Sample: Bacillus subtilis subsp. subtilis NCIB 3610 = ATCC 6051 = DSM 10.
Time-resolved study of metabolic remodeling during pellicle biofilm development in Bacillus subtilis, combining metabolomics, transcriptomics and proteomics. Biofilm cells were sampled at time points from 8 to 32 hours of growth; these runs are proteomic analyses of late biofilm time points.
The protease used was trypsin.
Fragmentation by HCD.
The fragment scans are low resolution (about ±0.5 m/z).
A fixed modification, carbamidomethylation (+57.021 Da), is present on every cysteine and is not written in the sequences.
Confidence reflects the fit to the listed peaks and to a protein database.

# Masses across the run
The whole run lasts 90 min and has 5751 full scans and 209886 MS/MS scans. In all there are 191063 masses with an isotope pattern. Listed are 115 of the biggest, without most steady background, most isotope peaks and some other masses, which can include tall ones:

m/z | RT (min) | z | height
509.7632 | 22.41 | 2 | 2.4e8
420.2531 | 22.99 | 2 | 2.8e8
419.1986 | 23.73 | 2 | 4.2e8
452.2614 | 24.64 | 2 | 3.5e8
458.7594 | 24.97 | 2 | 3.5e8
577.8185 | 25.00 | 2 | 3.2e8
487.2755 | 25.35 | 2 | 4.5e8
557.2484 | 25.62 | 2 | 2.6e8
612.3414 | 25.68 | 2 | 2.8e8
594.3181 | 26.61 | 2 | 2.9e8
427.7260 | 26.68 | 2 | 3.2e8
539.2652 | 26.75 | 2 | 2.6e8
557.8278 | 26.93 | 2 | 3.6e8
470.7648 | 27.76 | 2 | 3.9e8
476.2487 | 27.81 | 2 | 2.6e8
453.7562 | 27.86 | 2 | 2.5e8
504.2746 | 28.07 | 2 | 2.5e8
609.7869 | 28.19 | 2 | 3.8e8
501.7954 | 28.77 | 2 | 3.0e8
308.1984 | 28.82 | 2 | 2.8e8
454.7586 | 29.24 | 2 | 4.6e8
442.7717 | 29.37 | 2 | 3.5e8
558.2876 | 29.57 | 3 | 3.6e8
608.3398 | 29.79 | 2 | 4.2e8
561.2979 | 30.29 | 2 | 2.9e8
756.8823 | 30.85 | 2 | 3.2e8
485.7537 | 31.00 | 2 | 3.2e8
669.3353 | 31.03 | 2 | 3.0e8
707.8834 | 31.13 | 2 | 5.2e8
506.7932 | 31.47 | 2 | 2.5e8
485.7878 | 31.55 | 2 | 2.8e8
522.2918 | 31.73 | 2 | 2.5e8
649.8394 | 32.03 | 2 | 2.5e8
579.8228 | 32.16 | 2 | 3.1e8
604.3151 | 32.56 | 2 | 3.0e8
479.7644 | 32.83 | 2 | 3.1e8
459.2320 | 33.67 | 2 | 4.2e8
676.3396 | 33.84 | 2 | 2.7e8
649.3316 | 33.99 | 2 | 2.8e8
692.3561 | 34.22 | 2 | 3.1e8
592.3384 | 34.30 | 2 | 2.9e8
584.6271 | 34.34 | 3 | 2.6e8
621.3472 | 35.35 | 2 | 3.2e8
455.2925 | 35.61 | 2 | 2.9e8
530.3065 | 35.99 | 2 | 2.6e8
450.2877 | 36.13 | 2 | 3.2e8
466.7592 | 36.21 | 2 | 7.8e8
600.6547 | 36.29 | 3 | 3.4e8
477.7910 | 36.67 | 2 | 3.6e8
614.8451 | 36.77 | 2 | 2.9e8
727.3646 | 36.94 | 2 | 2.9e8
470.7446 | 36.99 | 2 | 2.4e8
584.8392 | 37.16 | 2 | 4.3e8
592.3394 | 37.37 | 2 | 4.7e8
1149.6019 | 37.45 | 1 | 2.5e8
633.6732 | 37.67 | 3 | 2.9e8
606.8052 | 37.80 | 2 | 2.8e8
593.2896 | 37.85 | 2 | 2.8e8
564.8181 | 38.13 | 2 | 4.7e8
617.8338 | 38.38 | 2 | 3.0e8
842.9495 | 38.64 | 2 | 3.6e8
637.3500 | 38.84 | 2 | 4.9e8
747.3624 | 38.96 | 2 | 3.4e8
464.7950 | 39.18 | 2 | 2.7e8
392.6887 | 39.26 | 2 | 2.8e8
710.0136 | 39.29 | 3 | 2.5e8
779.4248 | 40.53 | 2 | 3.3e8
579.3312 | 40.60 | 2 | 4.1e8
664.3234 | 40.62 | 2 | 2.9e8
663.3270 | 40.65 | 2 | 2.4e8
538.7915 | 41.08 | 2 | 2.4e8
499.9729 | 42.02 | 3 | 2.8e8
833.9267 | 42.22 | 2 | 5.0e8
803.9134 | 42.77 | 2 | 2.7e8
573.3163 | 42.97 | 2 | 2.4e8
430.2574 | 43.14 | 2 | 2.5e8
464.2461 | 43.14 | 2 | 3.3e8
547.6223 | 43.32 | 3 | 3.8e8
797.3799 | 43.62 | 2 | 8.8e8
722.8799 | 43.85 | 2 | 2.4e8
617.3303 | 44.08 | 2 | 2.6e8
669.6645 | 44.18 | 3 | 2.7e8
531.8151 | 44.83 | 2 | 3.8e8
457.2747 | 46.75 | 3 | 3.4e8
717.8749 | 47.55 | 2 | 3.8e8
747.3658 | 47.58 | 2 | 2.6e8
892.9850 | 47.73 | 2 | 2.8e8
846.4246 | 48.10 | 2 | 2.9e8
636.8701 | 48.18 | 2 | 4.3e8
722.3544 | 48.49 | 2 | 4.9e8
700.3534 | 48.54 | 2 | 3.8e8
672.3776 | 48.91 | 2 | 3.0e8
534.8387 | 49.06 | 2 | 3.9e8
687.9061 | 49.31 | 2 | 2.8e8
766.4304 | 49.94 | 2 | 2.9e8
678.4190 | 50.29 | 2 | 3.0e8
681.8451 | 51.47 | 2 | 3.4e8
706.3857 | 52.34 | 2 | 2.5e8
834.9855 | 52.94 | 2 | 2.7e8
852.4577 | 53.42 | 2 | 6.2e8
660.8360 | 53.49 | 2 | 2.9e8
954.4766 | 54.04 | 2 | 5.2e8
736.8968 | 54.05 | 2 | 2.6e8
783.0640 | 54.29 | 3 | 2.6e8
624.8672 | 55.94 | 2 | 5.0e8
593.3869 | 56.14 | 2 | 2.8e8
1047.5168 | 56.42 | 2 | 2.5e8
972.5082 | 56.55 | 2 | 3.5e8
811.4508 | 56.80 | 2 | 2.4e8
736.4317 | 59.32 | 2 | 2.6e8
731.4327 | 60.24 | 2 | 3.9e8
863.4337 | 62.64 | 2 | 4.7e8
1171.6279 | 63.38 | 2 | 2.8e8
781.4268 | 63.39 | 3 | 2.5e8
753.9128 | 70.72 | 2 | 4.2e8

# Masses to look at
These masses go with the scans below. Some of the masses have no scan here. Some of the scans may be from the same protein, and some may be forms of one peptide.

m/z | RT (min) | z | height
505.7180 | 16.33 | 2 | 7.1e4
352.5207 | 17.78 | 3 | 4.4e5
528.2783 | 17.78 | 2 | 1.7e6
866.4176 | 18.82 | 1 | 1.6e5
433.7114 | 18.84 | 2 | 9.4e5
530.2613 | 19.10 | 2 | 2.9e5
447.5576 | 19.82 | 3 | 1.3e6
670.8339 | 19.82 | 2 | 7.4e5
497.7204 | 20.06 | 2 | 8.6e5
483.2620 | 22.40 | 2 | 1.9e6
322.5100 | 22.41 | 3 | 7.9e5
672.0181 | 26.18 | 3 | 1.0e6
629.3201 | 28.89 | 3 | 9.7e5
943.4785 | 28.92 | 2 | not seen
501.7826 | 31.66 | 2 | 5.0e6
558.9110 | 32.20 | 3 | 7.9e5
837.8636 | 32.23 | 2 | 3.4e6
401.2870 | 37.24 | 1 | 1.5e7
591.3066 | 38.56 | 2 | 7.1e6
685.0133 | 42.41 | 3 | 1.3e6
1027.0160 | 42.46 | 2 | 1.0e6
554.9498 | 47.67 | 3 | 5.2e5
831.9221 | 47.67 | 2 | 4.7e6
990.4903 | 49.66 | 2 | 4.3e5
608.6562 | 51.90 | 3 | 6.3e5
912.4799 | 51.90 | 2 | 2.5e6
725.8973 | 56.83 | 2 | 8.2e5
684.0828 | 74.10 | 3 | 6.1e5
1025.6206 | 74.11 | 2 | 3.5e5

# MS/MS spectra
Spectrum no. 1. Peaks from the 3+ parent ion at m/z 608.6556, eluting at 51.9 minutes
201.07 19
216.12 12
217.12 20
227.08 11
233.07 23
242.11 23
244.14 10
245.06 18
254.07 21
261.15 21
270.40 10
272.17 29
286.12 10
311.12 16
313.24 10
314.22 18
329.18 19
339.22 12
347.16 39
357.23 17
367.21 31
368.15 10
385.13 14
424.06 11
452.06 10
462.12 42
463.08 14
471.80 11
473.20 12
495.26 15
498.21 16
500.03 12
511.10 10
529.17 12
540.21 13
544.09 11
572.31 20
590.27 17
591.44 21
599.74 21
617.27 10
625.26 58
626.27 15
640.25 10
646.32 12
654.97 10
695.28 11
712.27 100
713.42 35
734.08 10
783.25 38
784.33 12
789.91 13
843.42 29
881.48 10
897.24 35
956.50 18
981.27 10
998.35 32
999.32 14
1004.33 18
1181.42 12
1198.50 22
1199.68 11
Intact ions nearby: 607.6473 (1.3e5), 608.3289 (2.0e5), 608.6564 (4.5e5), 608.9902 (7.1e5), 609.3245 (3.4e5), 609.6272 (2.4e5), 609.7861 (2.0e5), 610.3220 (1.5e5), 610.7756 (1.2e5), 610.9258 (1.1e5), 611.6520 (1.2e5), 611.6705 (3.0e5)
Matched peaks: 347.16 y3+ +TAR | 462.12 y4+ +D | 625.26 y5+ +Y | 313.24 y5++ | 712.27 y6+ +S | 783.25 y7+ +A | 897.24 y8+ +N | 998.35 y9+ +T | 500.03 y9++ | 1198.50 y11+ +SL | 599.74 y11++ | 272.17 b3+ +AIS | 385.13 b4+ +I | 498.21 b5+ +I | 789.91 b15++ | 329.18 y3-H2O+ | 254.07 b3-H2O+ | 367.21 b4-H2O+ | 244.14 a3+ | 695.28 y6-NH3+ or b7-H2O+ | 368.15 b4-H2O+ isotope | 463.08 y4+ isotope | 784.33 y7+ isotope | 999.32 y9+ isotope
Hits:
1. AISIIQSLTNASYDTAR [0.99]
From: N-acetylmuramic acid 6-phosphate etherase (murQ, Q45582)

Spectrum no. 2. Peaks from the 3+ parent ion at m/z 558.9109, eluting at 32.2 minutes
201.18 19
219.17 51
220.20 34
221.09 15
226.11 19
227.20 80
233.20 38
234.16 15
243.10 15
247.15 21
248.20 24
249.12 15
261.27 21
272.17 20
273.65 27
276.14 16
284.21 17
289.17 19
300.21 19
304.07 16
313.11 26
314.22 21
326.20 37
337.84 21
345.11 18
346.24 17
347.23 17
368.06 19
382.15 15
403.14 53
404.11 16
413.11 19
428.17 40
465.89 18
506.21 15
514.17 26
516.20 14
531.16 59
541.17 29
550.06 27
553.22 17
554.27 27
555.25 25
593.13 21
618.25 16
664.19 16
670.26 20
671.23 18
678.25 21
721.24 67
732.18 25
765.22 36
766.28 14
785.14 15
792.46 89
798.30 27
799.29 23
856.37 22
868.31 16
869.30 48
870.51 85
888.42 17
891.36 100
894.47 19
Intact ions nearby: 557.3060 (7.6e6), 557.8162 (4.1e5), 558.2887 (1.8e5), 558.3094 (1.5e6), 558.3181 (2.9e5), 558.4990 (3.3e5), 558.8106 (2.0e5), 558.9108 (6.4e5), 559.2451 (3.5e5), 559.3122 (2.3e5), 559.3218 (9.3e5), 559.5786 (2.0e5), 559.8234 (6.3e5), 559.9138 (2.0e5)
Matched peaks: 289.17 y3+ +GGR | 403.14 y4+ +N | 531.16 y5+ +Q | 678.25 y6+ +F | 765.22 y7+ +S | 894.47 y8+ +E | 272.17 b3+ +TAV | 618.25 b6+ +DCA | 514.17 y5-NH3+ | 404.11 y4+ isotope | 766.28 y7+ isotope
Hits:
1. TAVDCAYESFQNGGR [0.90]
From: N-acetylmuramic acid 6-phosphate etherase (murQ, Q45582)

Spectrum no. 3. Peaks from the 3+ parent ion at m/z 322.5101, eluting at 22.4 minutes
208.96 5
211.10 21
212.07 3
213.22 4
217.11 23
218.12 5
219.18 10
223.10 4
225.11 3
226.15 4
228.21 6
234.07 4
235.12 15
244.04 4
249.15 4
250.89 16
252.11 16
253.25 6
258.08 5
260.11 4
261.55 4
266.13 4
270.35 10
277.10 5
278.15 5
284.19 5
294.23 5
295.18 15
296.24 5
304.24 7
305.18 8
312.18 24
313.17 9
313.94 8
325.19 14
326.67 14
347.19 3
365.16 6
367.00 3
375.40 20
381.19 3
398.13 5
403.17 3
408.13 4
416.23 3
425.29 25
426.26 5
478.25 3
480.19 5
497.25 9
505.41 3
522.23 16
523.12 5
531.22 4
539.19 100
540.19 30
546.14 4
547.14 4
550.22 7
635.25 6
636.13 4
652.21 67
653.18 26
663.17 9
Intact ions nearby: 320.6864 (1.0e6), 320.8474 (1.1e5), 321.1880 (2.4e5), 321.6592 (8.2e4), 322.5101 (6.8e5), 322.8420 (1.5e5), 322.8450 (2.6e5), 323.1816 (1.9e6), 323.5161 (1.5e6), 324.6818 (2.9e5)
Matched peaks: 312.18 y2+ +HR | 425.29 y3+ +L | 539.19 y4+ +N | 270.35 y4++ | 652.21 y5+ +L | 326.67 y5++ | 375.40 y6++ +P | 217.11 b2+ +SE | 295.18 y2-NH3+ | 426.26 y3+ isotope | 540.19 y4+ isotope | 653.18 y5+ isotope
Hits:
1. SEPLNLHR [0.99]
From: N-acetylmuramic acid 6-phosphate etherase (murQ, Q45582)

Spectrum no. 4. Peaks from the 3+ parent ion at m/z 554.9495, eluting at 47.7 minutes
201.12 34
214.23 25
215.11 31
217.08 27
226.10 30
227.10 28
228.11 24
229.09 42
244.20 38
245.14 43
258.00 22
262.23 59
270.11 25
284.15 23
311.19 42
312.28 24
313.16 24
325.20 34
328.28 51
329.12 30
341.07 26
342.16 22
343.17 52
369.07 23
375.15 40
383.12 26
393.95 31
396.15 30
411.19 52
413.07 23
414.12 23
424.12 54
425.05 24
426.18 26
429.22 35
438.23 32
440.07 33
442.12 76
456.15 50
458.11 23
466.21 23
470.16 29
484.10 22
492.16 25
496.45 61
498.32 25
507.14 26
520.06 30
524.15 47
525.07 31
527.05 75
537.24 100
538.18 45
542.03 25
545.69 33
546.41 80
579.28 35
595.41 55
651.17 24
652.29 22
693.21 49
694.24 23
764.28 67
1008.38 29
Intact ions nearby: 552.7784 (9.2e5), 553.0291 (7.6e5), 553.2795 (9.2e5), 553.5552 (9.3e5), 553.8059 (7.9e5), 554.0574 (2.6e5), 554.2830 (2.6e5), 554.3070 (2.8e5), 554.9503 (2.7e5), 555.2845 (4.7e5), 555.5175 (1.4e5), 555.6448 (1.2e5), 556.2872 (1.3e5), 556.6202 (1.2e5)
Matched peaks: 262.23 y2+ +DK | 375.15 y3+ +I | 579.28 y5+ +GF | 693.21 y6+ +N | 764.28 y7+ +A | 383.12 y7++ | 1008.38 y9+ +DE | 328.28 b3+ +QAQ | 429.22 b4+ +T | 694.24 y6+ isotope
Hits:
1. QAQTLLDEANGFIDK [0.99]
From: N-acetylmuramic acid 6-phosphate etherase (murQ, Q45582)

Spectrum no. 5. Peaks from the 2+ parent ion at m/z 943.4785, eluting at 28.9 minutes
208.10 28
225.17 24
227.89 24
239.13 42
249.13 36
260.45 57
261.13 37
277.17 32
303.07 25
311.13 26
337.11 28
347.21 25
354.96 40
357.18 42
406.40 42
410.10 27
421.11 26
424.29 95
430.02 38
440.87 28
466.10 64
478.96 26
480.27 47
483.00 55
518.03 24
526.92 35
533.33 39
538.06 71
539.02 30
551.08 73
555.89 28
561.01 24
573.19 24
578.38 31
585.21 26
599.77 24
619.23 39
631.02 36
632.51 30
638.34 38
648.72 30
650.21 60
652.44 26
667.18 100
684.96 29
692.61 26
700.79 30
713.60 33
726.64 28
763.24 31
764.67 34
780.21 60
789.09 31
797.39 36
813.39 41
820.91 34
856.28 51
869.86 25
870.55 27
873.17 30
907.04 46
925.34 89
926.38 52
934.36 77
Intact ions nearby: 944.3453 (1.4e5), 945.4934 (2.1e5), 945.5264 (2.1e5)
Matched peaks: 347.21 y3+ +ISK | 619.23 y6+ +NSA | 227.89 b3+ +VGA | 466.10 b5+ +HT | 650.21 b7+ +IA | 763.24 b8+ +L | 870.55 b17++ | 337.11 a4+ | 934.36 prec-H2O++
Hits:
1. VGAHTIALTCNENSAISK [0.90]
From: N-acetylmuramic acid 6-phosphate etherase (murQ, Q45582)

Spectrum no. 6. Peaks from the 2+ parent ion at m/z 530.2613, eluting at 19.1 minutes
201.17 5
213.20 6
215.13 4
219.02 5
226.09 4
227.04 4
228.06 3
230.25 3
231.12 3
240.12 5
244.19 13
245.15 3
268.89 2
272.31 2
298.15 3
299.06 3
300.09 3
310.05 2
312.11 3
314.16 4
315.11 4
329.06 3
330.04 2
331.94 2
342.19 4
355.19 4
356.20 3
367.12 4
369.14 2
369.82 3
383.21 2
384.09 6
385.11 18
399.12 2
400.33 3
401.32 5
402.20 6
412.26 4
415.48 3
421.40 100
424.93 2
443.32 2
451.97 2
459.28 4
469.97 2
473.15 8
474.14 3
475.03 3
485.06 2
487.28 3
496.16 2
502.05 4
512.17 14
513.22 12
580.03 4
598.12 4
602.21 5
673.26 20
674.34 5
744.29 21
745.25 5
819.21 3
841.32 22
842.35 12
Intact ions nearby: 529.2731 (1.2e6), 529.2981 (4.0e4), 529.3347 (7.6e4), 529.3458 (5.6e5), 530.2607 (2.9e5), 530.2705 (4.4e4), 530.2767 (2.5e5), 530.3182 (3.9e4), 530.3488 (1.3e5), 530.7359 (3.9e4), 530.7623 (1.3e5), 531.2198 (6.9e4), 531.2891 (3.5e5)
Matched peaks: 244.19 y2+ +PK | 473.15 y4+ +TQ | 602.21 y5+ +E | 673.26 y6+ +A | 744.29 y7+ +A | 841.32 y8+ +P | 421.40 y8++ | 219.02 b2+ +SM | 226.09 y2-H2O+ | 369.14 b4-H2O+ | 474.14 y4+ isotope | 674.34 y6+ isotope | 745.25 y7+ isotope | 842.35 y8+ isotope
Hits:
1. SMPAAETQPK [0.99]
From: Uncharacterized protein YcgA (ycgA, P55908)

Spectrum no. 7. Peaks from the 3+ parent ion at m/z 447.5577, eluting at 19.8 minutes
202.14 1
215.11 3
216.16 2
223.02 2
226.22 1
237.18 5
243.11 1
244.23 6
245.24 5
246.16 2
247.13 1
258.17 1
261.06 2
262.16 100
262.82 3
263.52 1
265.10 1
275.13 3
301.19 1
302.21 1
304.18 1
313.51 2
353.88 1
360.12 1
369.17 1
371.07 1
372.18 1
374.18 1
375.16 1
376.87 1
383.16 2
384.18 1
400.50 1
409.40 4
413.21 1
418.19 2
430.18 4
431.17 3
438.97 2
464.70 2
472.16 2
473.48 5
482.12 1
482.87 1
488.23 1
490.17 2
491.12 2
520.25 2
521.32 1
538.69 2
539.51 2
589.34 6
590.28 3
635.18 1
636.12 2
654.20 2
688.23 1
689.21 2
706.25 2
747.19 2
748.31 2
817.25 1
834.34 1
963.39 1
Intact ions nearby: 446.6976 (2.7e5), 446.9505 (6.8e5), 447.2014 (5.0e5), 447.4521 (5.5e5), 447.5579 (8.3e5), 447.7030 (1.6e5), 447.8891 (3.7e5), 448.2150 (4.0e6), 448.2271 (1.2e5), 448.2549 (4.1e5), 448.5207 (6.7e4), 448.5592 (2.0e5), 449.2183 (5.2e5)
Matched peaks: 520.25 y4+ | 538.69 y9++ | 237.18 a2+
Hits:
1. YTLEQADHHVK [0.99]
From: N-acetylmuramic acid 6-phosphate etherase (murQ, Q45582)

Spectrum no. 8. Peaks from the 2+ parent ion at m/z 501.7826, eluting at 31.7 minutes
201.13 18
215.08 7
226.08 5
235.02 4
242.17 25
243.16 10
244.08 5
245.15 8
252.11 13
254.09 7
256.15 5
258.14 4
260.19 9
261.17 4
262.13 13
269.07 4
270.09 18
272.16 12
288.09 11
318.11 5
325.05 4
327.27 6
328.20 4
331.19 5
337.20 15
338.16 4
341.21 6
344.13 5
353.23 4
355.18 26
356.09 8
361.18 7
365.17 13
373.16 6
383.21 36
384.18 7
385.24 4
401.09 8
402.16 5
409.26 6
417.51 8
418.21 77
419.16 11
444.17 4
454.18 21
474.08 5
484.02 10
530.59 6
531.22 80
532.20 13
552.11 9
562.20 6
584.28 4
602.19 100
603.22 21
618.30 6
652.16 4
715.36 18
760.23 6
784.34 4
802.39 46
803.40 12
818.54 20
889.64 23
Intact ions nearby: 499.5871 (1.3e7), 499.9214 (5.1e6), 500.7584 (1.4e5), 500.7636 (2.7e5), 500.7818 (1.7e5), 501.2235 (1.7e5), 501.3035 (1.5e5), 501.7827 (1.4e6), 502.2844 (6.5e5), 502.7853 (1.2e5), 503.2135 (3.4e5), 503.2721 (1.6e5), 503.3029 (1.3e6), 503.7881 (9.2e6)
Matched peaks: 262.13 y2+ +SR | 361.18 y3+ +V | 418.21 y4+ +G | 531.22 y5+ +L | 602.19 y6+ +A | 715.36 y7+ +L | 802.39 y8+ +S | 201.13 b2+ +EA | 288.09 b3+ +S | 401.09 b4+ +L | 245.15 y2-NH3+ | 344.13 y3-NH3+ | 584.28 y6-H2O+ | 784.34 y8-H2O+ | 270.09 b3-H2O+ | 383.21 b4-H2O+ | 454.18 b5-H2O+ | 260.19 a3+ | 373.16 a4+ | 444.17 a5+ | 384.18 b4-H2O+ isotope | 419.16 y4+ isotope | 532.20 y5+ isotope | 603.22 y6+ isotope | 803.40 y8+ isotope
Hits:
1. EASLALGVSR [0.99]
From: Probable ABC transporter permease protein YqgI (yqgI, P46340)

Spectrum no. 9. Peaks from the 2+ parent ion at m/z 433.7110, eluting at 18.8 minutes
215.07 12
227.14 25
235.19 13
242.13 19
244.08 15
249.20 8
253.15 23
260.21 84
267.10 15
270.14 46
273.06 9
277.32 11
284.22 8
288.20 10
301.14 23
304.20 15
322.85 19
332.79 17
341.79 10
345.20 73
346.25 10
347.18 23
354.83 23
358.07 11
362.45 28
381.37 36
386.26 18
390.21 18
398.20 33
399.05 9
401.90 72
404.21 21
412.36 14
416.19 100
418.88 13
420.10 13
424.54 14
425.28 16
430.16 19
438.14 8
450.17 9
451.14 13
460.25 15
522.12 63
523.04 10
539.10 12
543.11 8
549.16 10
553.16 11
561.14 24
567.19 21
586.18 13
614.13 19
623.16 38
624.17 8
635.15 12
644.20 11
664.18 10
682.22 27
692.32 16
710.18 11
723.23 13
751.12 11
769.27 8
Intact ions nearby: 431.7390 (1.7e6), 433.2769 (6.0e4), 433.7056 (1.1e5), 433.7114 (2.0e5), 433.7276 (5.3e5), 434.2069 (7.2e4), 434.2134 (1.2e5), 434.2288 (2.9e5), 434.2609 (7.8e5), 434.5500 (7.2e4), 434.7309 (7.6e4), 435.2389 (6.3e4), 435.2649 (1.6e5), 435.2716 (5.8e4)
Matched peaks: 253.15 y2+ +HP | 416.19 y3+ +Y | 553.16 y4+ +H | 682.22 y5+ +E | 451.14 b4+ | 614.13 b5+ +Y | 398.20 y3-H2O+ or y6++
Hits:
1. AIEHYHP [0.99]
From: N-acetylmuramic acid 6-phosphate etherase (murQ, Q45582)

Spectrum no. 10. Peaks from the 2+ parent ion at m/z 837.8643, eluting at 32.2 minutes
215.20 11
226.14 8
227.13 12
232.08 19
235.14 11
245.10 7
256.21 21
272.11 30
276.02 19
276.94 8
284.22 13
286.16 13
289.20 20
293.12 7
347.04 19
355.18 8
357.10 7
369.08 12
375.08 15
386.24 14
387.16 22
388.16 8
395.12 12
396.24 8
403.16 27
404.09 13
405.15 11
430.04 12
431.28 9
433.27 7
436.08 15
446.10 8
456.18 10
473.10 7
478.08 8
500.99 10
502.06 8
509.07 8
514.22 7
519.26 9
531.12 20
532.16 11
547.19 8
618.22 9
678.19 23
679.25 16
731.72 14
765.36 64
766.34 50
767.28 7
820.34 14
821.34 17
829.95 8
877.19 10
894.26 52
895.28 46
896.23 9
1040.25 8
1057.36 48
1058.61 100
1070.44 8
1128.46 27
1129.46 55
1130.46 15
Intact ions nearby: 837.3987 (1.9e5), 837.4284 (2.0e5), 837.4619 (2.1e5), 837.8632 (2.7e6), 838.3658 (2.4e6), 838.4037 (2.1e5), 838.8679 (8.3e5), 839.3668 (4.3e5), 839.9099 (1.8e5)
Same neutral mass as scan 2, at another charge and at about the same time. Recurring here: that scan's b3+, b6+, y3+, y4+, y5+, y6+, y7+ and y8+.
Matched peaks: 232.08 y2+ +GR | 289.20 y3+ +G | 403.16 y4+ +N | 531.12 y5+ +Q | 678.19 y6+ +F | 765.36 y7+ +S | 894.26 y8+ +E | 1057.36 y9+ +Y | 1128.46 y10+ +A | 272.11 b3+ +TAV | 387.16 b4+ +D | 547.19 b5+ +C | 618.22 b6+ +A | 514.22 y5-NH3+ | 1040.25 y9-NH3+ | 369.08 b4-H2O+ | 519.26 a5+
Hits:
1. TAVDCAYESFQNGGR [0.99]
From: N-acetylmuramic acid 6-phosphate etherase (murQ, Q45582)

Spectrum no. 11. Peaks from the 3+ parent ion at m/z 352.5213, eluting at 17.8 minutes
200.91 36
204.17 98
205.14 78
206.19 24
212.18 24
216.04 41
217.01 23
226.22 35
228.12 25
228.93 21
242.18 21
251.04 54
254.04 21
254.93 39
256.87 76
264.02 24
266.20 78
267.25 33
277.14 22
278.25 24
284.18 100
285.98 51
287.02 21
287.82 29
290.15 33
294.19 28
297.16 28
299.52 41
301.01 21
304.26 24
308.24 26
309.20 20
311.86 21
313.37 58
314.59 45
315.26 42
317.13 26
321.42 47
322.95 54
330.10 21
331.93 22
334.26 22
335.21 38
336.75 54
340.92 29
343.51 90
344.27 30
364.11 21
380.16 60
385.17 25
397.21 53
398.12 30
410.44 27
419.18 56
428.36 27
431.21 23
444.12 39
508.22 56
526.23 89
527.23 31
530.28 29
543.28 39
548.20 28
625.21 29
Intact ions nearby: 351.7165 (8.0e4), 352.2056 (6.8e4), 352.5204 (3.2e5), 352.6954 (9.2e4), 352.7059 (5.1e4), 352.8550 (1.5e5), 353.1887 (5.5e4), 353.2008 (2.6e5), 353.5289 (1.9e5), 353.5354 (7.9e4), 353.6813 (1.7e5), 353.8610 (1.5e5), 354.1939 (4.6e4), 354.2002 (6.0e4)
Matched peaks: 284.18 y2+ +HK | 397.21 y3+ +I | 526.23 y4+ +E | 625.21 y5+ +V | 313.37 y5++ | 431.21 b4+ | 216.04 b4++ | 530.28 b5+ +V | 330.10 b3+ or b6++ | 527.23 y4+ isotope
Hits:
1. NSQTVEIHK [0.95]
From: N-acetylmuramic acid 6-phosphate etherase (murQ, Q45582)

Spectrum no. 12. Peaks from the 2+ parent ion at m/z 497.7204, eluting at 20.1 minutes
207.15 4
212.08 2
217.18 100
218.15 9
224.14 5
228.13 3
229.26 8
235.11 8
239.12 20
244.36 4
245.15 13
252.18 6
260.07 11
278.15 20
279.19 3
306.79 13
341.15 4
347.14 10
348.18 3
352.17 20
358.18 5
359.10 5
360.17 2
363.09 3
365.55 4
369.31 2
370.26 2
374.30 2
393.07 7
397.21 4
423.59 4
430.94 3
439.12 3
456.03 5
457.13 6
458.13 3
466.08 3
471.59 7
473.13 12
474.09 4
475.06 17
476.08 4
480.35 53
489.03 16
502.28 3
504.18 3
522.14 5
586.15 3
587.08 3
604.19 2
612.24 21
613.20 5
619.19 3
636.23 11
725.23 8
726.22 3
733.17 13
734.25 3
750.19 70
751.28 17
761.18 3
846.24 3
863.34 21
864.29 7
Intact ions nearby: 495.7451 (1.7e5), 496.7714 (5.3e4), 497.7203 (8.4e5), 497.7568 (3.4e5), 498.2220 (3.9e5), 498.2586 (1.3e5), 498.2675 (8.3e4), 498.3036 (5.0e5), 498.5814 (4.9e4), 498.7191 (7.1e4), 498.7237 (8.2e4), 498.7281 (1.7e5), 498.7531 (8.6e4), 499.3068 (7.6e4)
Matched peaks: 278.15 y2+ +MK | 393.07 y3+ +D | 522.14 y4+ +E | 636.23 y5+ +N | 750.19 y6+ +N | 863.34 y7+ +I | 245.15 b2+ +MI | 359.10 b3+ +N | 473.13 b4+ +N | 260.07 y2-H2O+ | 504.18 y4-H2O+ | 619.19 y5-NH3+ | 733.17 y6-NH3+ | 341.15 b3-H2O+ | 217.18 a2+ | 474.09 b4+ isotope | 734.25 y6-NH3+ isotope | 751.28 y6+ isotope | 864.29 y7+ isotope
Hits:
1. MINNEDMK [0.99]
From: N-acetylmuramic acid 6-phosphate etherase (murQ, Q45582)

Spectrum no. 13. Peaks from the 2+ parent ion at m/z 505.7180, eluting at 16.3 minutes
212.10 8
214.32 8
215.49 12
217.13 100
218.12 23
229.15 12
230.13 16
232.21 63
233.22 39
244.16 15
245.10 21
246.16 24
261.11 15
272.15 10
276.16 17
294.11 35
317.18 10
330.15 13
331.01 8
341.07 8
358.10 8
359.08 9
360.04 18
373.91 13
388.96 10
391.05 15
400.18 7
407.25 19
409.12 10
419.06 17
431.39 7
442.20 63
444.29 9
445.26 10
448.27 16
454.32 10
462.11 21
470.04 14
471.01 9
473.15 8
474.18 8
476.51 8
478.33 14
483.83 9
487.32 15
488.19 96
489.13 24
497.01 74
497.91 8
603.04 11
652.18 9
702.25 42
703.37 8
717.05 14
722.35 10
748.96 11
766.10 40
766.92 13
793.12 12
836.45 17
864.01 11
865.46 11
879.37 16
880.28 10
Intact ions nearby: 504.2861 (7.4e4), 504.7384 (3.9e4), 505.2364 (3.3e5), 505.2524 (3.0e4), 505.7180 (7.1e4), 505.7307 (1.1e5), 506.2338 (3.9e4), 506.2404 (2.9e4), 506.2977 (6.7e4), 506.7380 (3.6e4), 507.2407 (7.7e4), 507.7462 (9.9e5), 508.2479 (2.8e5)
Relative to scan 12, the neutral mass is about 16.00 Da heavier. The peaks in common include scan 12's b2+, b3+ and b4+. Shifted by that mass: that scan's y2+ to 294.11, y3+ to 409.12, y5+ to 652.18, y6+ to 766.10, y7+ to 879.37.
Matched peaks: 294.11 y2+ +M[Oxidation]K | 409.12 y3+ +D | 652.18 y5+ +NE | 766.10 y6+ +N | 879.37 y7+ +I | 245.10 b2+ +MI | 359.08 b3+ +N | 473.15 b4+ +N | 276.16 y2-H2O+ | 431.39 y7-H2O++ | 341.07 b3-H2O+ | 217.13 a2+ | 497.01 prec-H2O++ | 766.92 y6+ isotope | 880.28 y7+ isotope
Hits:
1. MINNEDM[Oxidation]K [0.99]
From: N-acetylmuramic acid 6-phosphate etherase (murQ, Q45582)

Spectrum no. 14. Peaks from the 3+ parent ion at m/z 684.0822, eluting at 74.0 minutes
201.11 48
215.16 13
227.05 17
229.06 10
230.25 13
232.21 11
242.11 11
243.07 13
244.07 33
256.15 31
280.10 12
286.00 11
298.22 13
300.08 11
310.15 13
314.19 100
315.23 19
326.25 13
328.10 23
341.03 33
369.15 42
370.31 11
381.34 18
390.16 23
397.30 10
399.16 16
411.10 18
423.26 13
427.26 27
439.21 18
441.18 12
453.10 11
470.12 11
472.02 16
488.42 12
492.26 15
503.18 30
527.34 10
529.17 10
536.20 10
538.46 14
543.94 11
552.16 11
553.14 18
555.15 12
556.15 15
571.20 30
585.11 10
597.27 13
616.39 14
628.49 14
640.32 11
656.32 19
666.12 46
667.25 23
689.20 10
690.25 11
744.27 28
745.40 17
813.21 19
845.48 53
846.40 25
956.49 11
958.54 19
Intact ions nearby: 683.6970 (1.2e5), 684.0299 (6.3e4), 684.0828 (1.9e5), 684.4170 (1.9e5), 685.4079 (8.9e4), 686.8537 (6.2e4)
Matched peaks: 232.21 y2+ +GR | 390.16 y4+ +AS | 503.18 y5+ +L | 616.39 y6+ +I | 744.27 y8+ +GA | 845.48 y9+ +T | 423.26 y9++ | 958.54 y10+ +I | 536.20 y11++ +I | 628.49 y13++ +PS | 201.11 b2+ +TV | 314.19 b3+ +L | 427.26 b4+ +I | 745.40 y8+ isotope | 846.40 y9+ isotope
Hits:
1. TVLIPSAIPSIITGAILASGR [0.99]
From: Probable ABC transporter permease protein YqgI (yqgI, P46340)

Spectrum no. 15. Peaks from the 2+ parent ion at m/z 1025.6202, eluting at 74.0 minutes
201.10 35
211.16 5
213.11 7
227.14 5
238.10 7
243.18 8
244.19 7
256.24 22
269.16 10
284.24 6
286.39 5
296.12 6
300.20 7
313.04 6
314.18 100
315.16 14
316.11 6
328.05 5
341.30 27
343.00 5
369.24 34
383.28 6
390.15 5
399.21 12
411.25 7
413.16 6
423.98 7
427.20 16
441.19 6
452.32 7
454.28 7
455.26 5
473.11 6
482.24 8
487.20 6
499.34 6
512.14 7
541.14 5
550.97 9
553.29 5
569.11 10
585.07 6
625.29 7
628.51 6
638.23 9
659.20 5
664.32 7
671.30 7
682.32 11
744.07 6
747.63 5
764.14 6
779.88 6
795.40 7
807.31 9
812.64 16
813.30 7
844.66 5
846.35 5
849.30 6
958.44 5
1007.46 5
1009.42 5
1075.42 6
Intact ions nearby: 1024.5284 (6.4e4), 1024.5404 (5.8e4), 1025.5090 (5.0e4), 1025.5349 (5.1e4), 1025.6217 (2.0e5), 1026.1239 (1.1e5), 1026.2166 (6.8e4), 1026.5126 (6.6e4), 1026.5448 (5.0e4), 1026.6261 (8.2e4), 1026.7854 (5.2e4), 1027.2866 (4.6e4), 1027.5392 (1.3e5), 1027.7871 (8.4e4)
Same neutral mass as scan 14, in a different charge state and at about the same time. Shared peaks include scan 14's b2+, b3+, b4+, y4+ and y10+.
Matched peaks: 390.15 y4+ | 958.44 y10+ | 812.64 y17++ | 201.10 b2+ +TV | 314.18 b3+ +L | 427.20 b4+ +I | 682.32 b7+ +PSA | 795.40 b8+ +I | 296.12 b3-H2O+ | 664.32 b7-H2O+ | 399.21 a4+
Hits:
1. TVLIPSAIPSIITGAILASGR [0.90]
From: Probable ABC transporter permease protein YqgI (yqgI, P46340)

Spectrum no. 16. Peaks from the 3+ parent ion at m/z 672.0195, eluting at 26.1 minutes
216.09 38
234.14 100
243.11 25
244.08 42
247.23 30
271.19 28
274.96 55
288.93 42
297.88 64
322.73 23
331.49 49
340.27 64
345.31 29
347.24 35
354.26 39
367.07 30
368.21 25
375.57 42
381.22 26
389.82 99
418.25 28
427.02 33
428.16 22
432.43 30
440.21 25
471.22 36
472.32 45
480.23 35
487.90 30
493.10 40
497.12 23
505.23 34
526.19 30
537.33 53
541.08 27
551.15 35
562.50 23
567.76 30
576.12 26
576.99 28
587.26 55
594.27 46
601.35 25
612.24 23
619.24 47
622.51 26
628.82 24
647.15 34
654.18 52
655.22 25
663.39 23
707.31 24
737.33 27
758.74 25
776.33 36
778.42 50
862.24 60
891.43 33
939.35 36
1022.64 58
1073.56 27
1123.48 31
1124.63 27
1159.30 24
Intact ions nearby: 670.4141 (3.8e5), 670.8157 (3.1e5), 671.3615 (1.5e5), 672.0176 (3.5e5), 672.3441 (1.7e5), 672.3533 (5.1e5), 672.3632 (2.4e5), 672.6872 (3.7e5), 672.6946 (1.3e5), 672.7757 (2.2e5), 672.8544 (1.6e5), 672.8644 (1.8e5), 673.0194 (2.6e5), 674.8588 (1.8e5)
Compared with scan 5, this peptide measures about 128.09 Da heavier. Recurring here: that scan's y3+ and y6+. Shifted by that mass: that scan's b5+ to 594.27 (b6+ here), b7+ to 778.42 (b8+ here).
Matched peaks: 234.14 y2+ +SK | 347.24 y3+ +I | 418.25 y4+ +A | 505.23 y5+ +S | 619.24 y6+ +N | 862.24 y8+ +NE | 1123.48 y10+ +TC | 562.50 y10++ | 654.18 y12++ +AL | 493.10 b5+ | 247.23 b5++ | 594.27 b6+ +T | 707.31 b7+ +I | 354.26 b7++ | 778.42 b8+ +A | 389.82 b8++ | 497.12 b10++ +LT | 576.99 b11++ +C | 601.35 y6-H2O+ | 567.76 b11-H2O++ | 297.88 b6++ or b9+++ | 891.43 b9+ or b17++ | 1124.63 y10+ isotope
Hits:
1. KVGAHTIALTCNENSAISK [0.99]
From: N-acetylmuramic acid 6-phosphate etherase (murQ, Q45582)

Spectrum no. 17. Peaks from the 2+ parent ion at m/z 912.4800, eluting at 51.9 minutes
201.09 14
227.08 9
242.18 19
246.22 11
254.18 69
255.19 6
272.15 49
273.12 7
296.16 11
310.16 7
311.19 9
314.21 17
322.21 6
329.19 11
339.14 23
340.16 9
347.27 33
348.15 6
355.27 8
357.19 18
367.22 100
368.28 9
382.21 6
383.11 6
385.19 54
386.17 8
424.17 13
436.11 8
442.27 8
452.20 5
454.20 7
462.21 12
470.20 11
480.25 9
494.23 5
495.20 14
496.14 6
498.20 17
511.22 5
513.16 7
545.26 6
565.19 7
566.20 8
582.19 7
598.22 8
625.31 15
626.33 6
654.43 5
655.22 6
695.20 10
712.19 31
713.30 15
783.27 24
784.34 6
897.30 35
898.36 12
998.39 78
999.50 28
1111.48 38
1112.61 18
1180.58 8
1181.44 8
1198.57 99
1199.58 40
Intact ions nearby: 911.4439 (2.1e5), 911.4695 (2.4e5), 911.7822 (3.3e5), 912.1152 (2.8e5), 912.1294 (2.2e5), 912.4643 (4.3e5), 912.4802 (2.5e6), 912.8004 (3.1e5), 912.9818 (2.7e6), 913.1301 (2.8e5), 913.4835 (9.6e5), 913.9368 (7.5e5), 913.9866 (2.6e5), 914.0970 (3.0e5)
Same neutral mass as scan 1, in a different charge state and at about the same time. Shared peaks include that scan's y3+, y4+, y5+, y6+, y7+, y8+, y9+ and y11+.
Matched peaks: 246.22 y2+ +AR | 347.27 y3+ +T | 462.21 y4+ +D | 625.31 y5+ +Y | 712.19 y6+ +S | 783.27 y7+ +A | 897.30 y8+ +N | 998.39 y9+ +T | 1111.48 y10+ +L | 1198.57 y11+ +S | 272.15 b3+ +AIS | 385.19 b4+ +I | 498.20 b5+ +I | 626.33 b6+ +Q | 1112.61 b11+ | 329.19 y3-H2O+ | 695.20 y6-NH3+ | 1180.58 y11-H2O+ | 254.18 b3-H2O+ | 367.22 b4-H2O+ | 480.25 b5-H2O+ | 357.19 a4+ | 470.20 a5+ | 598.22 a6+ | 368.28 b4-H2O+ isotope | 386.17 b4+ isotope | 784.34 y7+ isotope | 898.36 y8+ isotope | 999.50 y9+ isotope
Hits:
1. AISIIQSLTNASYDTAR [0.99]
From: N-acetylmuramic acid 6-phosphate etherase (murQ, Q45582)

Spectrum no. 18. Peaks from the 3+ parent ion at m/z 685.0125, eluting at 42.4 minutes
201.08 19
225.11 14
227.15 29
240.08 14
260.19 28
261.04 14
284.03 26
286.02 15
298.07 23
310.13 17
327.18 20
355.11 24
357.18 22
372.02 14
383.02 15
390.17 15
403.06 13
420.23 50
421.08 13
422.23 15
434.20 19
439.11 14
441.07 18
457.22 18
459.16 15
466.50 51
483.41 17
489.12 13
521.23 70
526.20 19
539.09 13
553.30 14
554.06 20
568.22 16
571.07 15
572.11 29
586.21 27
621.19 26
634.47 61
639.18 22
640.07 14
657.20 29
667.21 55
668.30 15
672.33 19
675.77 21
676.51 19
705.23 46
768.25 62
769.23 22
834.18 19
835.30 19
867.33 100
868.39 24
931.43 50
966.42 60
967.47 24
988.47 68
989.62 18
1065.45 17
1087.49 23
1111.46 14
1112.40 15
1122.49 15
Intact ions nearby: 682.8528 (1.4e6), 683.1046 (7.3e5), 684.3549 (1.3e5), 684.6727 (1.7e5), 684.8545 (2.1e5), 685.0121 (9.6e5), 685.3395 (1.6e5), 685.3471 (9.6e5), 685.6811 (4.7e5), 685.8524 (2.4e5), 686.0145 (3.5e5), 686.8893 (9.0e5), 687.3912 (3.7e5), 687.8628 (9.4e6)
Matched peaks: 420.23 y4+ | 521.23 y5+ +T | 705.23 y7+ +AI | 931.43 y9+ +PE | 466.50 y9++ | 988.47 y10+ +G | 1087.49 y11+ +V | 439.11 b4+ | 526.20 b5+ +S | 639.18 b6+ +I | 768.25 b7+ +E | 867.33 b8+ +V | 434.20 b8++ | 966.42 b9+ +V | 1065.45 b10+ +V | 1122.49 b11+ +G | 284.03 b3-H2O+ | 621.19 b6-H2O+ | 634.47 y6+ or y13-H2O++ | 769.23 b7+ isotope | 868.39 b8+ isotope | 967.47 b9+ isotope | 989.62 y10+ isotope
Hits:
1. DADHSIEVVVGPEAITGSTR [0.99]
From: N-acetylmuramic acid 6-phosphate etherase (murQ, Q45582)

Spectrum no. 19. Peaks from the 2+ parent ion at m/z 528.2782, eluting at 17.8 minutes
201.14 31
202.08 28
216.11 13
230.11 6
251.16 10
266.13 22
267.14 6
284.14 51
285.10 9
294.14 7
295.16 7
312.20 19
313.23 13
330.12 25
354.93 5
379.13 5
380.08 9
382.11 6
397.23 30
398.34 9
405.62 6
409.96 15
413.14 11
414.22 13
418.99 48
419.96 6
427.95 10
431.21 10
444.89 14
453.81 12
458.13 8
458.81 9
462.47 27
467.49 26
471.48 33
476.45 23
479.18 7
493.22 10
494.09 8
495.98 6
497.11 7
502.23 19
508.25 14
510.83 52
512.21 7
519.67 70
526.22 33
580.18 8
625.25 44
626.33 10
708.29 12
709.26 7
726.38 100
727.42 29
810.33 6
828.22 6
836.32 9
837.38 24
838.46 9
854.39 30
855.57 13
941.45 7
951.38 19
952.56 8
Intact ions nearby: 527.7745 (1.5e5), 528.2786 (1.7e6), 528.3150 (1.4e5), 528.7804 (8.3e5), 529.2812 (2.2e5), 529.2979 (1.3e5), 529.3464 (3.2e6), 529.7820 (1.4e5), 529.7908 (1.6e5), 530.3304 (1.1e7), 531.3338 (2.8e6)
The same neutral mass as scan 11, at another charge and at about the same time. The peaks in common include that scan's b4+, y2+, y3+, y4+ and y5+.
Matched peaks: 284.14 y2+ +HK | 397.23 y3+ +I | 526.22 y4+ +E | 625.25 y5+ +V | 726.38 y6+ +T | 854.39 y7+ +Q | 427.95 y7++ | 941.45 y8+ +S | 471.48 y8++ | 202.08 b2+ +NS | 330.12 b3+ +Q | 431.21 b4+ +T | 266.13 y2-H2O+ | 379.13 y3-H2O+ | 508.25 y4-H2O+ | 837.38 y7-NH3+ | 413.14 b4-H2O+ | 414.22 b4-NH3+ | 512.21 b5-H2O+ | 502.23 a5+ | 519.67 prec-H2O++ | 398.34 y3+ isotope | 626.33 y5+ isotope | 727.42 y6+ isotope | 838.46 y7-NH3+ isotope | 855.57 y7+ isotope
Hits:
1. NSQTVEIHK [0.99]
From: N-acetylmuramic acid 6-phosphate etherase (murQ, Q45582)

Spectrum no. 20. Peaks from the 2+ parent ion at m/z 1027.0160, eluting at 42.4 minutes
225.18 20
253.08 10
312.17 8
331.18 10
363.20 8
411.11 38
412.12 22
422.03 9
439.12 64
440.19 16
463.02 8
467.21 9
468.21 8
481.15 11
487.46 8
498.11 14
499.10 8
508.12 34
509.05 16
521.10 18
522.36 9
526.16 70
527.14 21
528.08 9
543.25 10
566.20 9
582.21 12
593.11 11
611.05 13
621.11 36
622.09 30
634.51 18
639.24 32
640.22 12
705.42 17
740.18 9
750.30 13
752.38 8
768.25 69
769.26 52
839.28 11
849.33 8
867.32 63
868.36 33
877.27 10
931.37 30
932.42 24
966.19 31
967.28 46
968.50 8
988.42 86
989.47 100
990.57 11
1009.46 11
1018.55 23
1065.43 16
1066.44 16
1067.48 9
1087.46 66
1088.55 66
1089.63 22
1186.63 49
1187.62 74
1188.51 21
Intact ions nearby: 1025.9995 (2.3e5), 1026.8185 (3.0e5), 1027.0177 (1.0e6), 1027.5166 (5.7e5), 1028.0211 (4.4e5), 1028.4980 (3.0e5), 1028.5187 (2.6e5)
The same neutral mass as scan 18, at another charge and at about the same time. Shared peaks include that scan's b7+, b8+, b10+, y5+, y7+, y9+, y10+ and y11+.
Matched peaks: 363.20 y3+ +STR | 521.10 y5+ +TG | 705.42 y7+ +AI | 931.37 y9+ +PE | 988.42 y10+ +G | 1087.46 y11+ +V | 1186.63 y12+ +V | 439.12 b4+ | 526.16 b5+ +S | 639.24 b6+ +I | 768.25 b7+ +E | 867.32 b8+ +V | 1065.43 b10+ +VV | 508.12 b5-H2O+ | 621.11 b6-H2O+ | 750.30 b7-H2O+ | 849.33 b8-H2O+ | 411.11 a4+ | 498.11 a5+ | 740.18 a7+ | 839.28 a8+ | 440.19 b4+ isotope | 509.05 b5-H2O+ isotope | 527.14 b5+ isotope | 640.22 b6+ isotope | 868.36 b8+ isotope
Hits:
1. DADHSIEVVVGPEAITGSTR [0.99]
From: N-acetylmuramic acid 6-phosphate etherase (murQ, Q45582)

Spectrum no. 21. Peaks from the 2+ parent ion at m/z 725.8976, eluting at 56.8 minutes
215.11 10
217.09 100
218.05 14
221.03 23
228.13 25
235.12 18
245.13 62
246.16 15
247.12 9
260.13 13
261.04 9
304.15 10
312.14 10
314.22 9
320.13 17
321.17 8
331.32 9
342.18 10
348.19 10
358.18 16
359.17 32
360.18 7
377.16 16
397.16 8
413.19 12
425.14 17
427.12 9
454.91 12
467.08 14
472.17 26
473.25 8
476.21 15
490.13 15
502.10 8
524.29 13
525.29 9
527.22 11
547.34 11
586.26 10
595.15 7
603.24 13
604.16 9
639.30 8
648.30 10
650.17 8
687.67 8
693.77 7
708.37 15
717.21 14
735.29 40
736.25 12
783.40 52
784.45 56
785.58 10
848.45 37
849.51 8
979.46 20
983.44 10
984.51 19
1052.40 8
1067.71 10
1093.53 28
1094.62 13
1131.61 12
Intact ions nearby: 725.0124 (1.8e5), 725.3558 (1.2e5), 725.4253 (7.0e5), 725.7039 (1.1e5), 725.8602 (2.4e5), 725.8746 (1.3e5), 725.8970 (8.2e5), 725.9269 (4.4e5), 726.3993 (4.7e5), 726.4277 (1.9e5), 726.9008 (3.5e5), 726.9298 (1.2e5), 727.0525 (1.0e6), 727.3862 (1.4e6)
Matched peaks: 246.16 y2+ +VK | 377.16 y3+ +M | 476.21 y4+ +V | 648.30 y6+ +TA | 735.29 y7+ +S | 848.45 y8+ +I | 979.46 y9+ +M | 1093.53 y10+ +N | 245.13 b2+ +MI | 358.18 b3+ +L | 472.17 b4+ +N | 603.24 b5+ +M | 228.13 y2-H2O+ | 359.17 y3-H2O+ | 586.26 b5-NH3+ | 217.09 a2+ | 547.34 y5+ or y10++ | 473.25 b4+ isotope | 736.25 y7+ isotope | 849.51 y8+ isotope | 1094.62 y10+ isotope
Hits:
1. MILNMISTAVMVK [0.99]
From: N-acetylmuramic acid 6-phosphate etherase (murQ, Q45582)

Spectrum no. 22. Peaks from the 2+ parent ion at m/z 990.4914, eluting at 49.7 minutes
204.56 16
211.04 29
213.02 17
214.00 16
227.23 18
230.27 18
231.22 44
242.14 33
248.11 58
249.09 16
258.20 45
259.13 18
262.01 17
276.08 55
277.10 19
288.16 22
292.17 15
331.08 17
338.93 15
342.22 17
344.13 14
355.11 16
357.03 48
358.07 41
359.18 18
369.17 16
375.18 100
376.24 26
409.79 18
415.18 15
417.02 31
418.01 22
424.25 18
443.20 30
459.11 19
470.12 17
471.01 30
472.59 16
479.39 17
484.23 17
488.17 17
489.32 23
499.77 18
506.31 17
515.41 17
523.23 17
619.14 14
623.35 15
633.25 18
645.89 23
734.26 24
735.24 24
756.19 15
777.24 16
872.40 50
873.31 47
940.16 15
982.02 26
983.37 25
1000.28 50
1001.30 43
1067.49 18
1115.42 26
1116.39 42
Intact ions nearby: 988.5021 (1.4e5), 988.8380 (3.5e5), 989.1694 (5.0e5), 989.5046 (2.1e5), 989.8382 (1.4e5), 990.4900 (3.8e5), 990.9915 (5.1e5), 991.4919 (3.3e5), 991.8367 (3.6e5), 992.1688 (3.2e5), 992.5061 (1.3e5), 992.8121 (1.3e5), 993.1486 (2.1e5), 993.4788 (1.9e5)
Matched peaks: 288.16 y2+ +LR | 417.02 y3+ +E | 872.40 y7+ | 1000.28 y8+ +Q | 1115.42 y9+ +D | 276.08 b2+ +QF | 375.18 b3+ +V | 488.17 b4+ +L | 983.37 y8-NH3+ | 258.20 b2-H2O+ | 357.03 b3-H2O+ | 470.12 b4-H2O+ | 633.25 b5-H2O+ | 734.26 b6-H2O+ | 735.24 b6-NH3+ | 248.11 a2+ | 623.35 a5+ | 376.24 b3+ isotope
Hits:
1. QFVLYTLDQPENDELR [0.99]
From: Ribonuclease P protein component (rnpA, P25814)

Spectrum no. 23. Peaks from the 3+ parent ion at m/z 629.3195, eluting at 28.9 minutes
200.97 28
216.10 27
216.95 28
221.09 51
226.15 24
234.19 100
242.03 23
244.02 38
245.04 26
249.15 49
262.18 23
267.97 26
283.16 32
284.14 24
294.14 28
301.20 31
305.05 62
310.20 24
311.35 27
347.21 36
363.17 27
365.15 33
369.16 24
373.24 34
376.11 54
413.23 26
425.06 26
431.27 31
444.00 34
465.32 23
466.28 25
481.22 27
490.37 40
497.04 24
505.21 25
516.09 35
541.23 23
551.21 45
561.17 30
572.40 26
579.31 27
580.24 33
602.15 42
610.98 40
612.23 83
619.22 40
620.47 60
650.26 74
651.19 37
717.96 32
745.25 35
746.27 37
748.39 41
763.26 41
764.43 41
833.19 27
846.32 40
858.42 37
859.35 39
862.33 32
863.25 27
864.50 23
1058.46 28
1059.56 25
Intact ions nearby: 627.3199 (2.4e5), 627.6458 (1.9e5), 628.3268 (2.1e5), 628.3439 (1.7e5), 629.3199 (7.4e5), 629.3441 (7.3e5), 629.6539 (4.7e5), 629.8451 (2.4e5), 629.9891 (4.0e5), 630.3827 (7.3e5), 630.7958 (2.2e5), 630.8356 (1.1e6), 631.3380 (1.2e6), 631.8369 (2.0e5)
Same neutral mass as scan 5, in a different charge state and at about the same time. Shared peaks include scan 5's b5+, b7+, b8+, y3+ and y6+.
Matched peaks: 234.19 y2+ +SK | 347.21 y3+ +I | 505.21 y5+ +SA | 619.22 y6+ +N | 310.20 y6++ | 748.39 y7+ +E | 862.33 y8+ +N | 365.15 b4+ | 466.28 b5+ +T | 579.31 b6+ +I | 650.26 b7+ +A | 763.26 b8+ +L | 864.50 b9+ +T | 216.10 y2-H2O+ | 651.19 b7+ isotope
Hits:
1. VGAHTIALTCNENSAISK [0.99]
From: N-acetylmuramic acid 6-phosphate etherase (murQ, Q45582)

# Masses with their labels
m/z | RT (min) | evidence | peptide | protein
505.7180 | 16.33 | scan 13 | MINNEDM[Oxidation]K | murQ
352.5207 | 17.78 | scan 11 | NSQTVEIHK | murQ
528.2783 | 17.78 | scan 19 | NSQTVEIHK | murQ
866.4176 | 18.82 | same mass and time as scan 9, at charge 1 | AIEHYHP | murQ
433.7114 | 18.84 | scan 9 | AIEHYHP | murQ
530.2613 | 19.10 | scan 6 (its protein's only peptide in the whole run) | SMPAAETQPK | ycgA (rests on one peptide)
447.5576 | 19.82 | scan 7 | YTLEQADHHVK | murQ
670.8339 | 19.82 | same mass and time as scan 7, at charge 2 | YTLEQADHHVK | murQ
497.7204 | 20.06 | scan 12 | MINNEDMK | murQ
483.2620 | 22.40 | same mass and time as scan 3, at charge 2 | SEPLNLHR | murQ
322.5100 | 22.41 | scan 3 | SEPLNLHR | murQ
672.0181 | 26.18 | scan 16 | KVGAHTIALTCNENSAISK | murQ
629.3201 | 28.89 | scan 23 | VGAHTIALTCNENSAISK | murQ
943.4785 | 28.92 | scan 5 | VGAHTIALTCNENSAISK | murQ
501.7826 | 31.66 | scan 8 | EASLALGVSR | yqgI
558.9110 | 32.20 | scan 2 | TAVDCAYESFQNGGR | murQ
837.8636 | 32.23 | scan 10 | TAVDCAYESFQNGGR | murQ
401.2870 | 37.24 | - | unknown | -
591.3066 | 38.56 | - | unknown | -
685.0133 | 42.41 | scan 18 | DADHSIEVVVGPEAITGSTR | murQ
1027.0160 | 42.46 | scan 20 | DADHSIEVVVGPEAITGSTR | murQ
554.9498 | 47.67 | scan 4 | QAQTLLDEANGFIDK | murQ
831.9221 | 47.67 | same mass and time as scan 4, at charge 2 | QAQTLLDEANGFIDK | murQ
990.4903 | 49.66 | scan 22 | QFVLYTLDQPENDELR | rnpA
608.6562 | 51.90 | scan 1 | AISIIQSLTNASYDTAR | murQ
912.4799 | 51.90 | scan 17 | AISIIQSLTNASYDTAR | murQ
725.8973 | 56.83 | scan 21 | MILNMISTAVMVK | murQ
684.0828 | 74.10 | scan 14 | TVLIPSAIPSIITGAILASGR | yqgI
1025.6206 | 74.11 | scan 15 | TVLIPSAIPSIITGAILASGR | yqgI

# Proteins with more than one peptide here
- Scans 1, 2, 3, 4, 5, 7, 9, 10, 11, 12, 13, 16, 17, 18, 19, 20, 21 and 23: 12 peptides of N-acetylmuramic acid 6-phosphate etherase (murQ, Q45582). These scans cover residues 2-9, 16-24, 33-40, 54-68, 160-198, 207-219, 242-269 and 283-304 of its 304 residues.
- Scans 8, 14 and 15: 2 peptides of Probable ABC transporter permease protein YqgI (yqgI, P46340). These scans cover residues 165-174 and 180-200 of its 294 residues.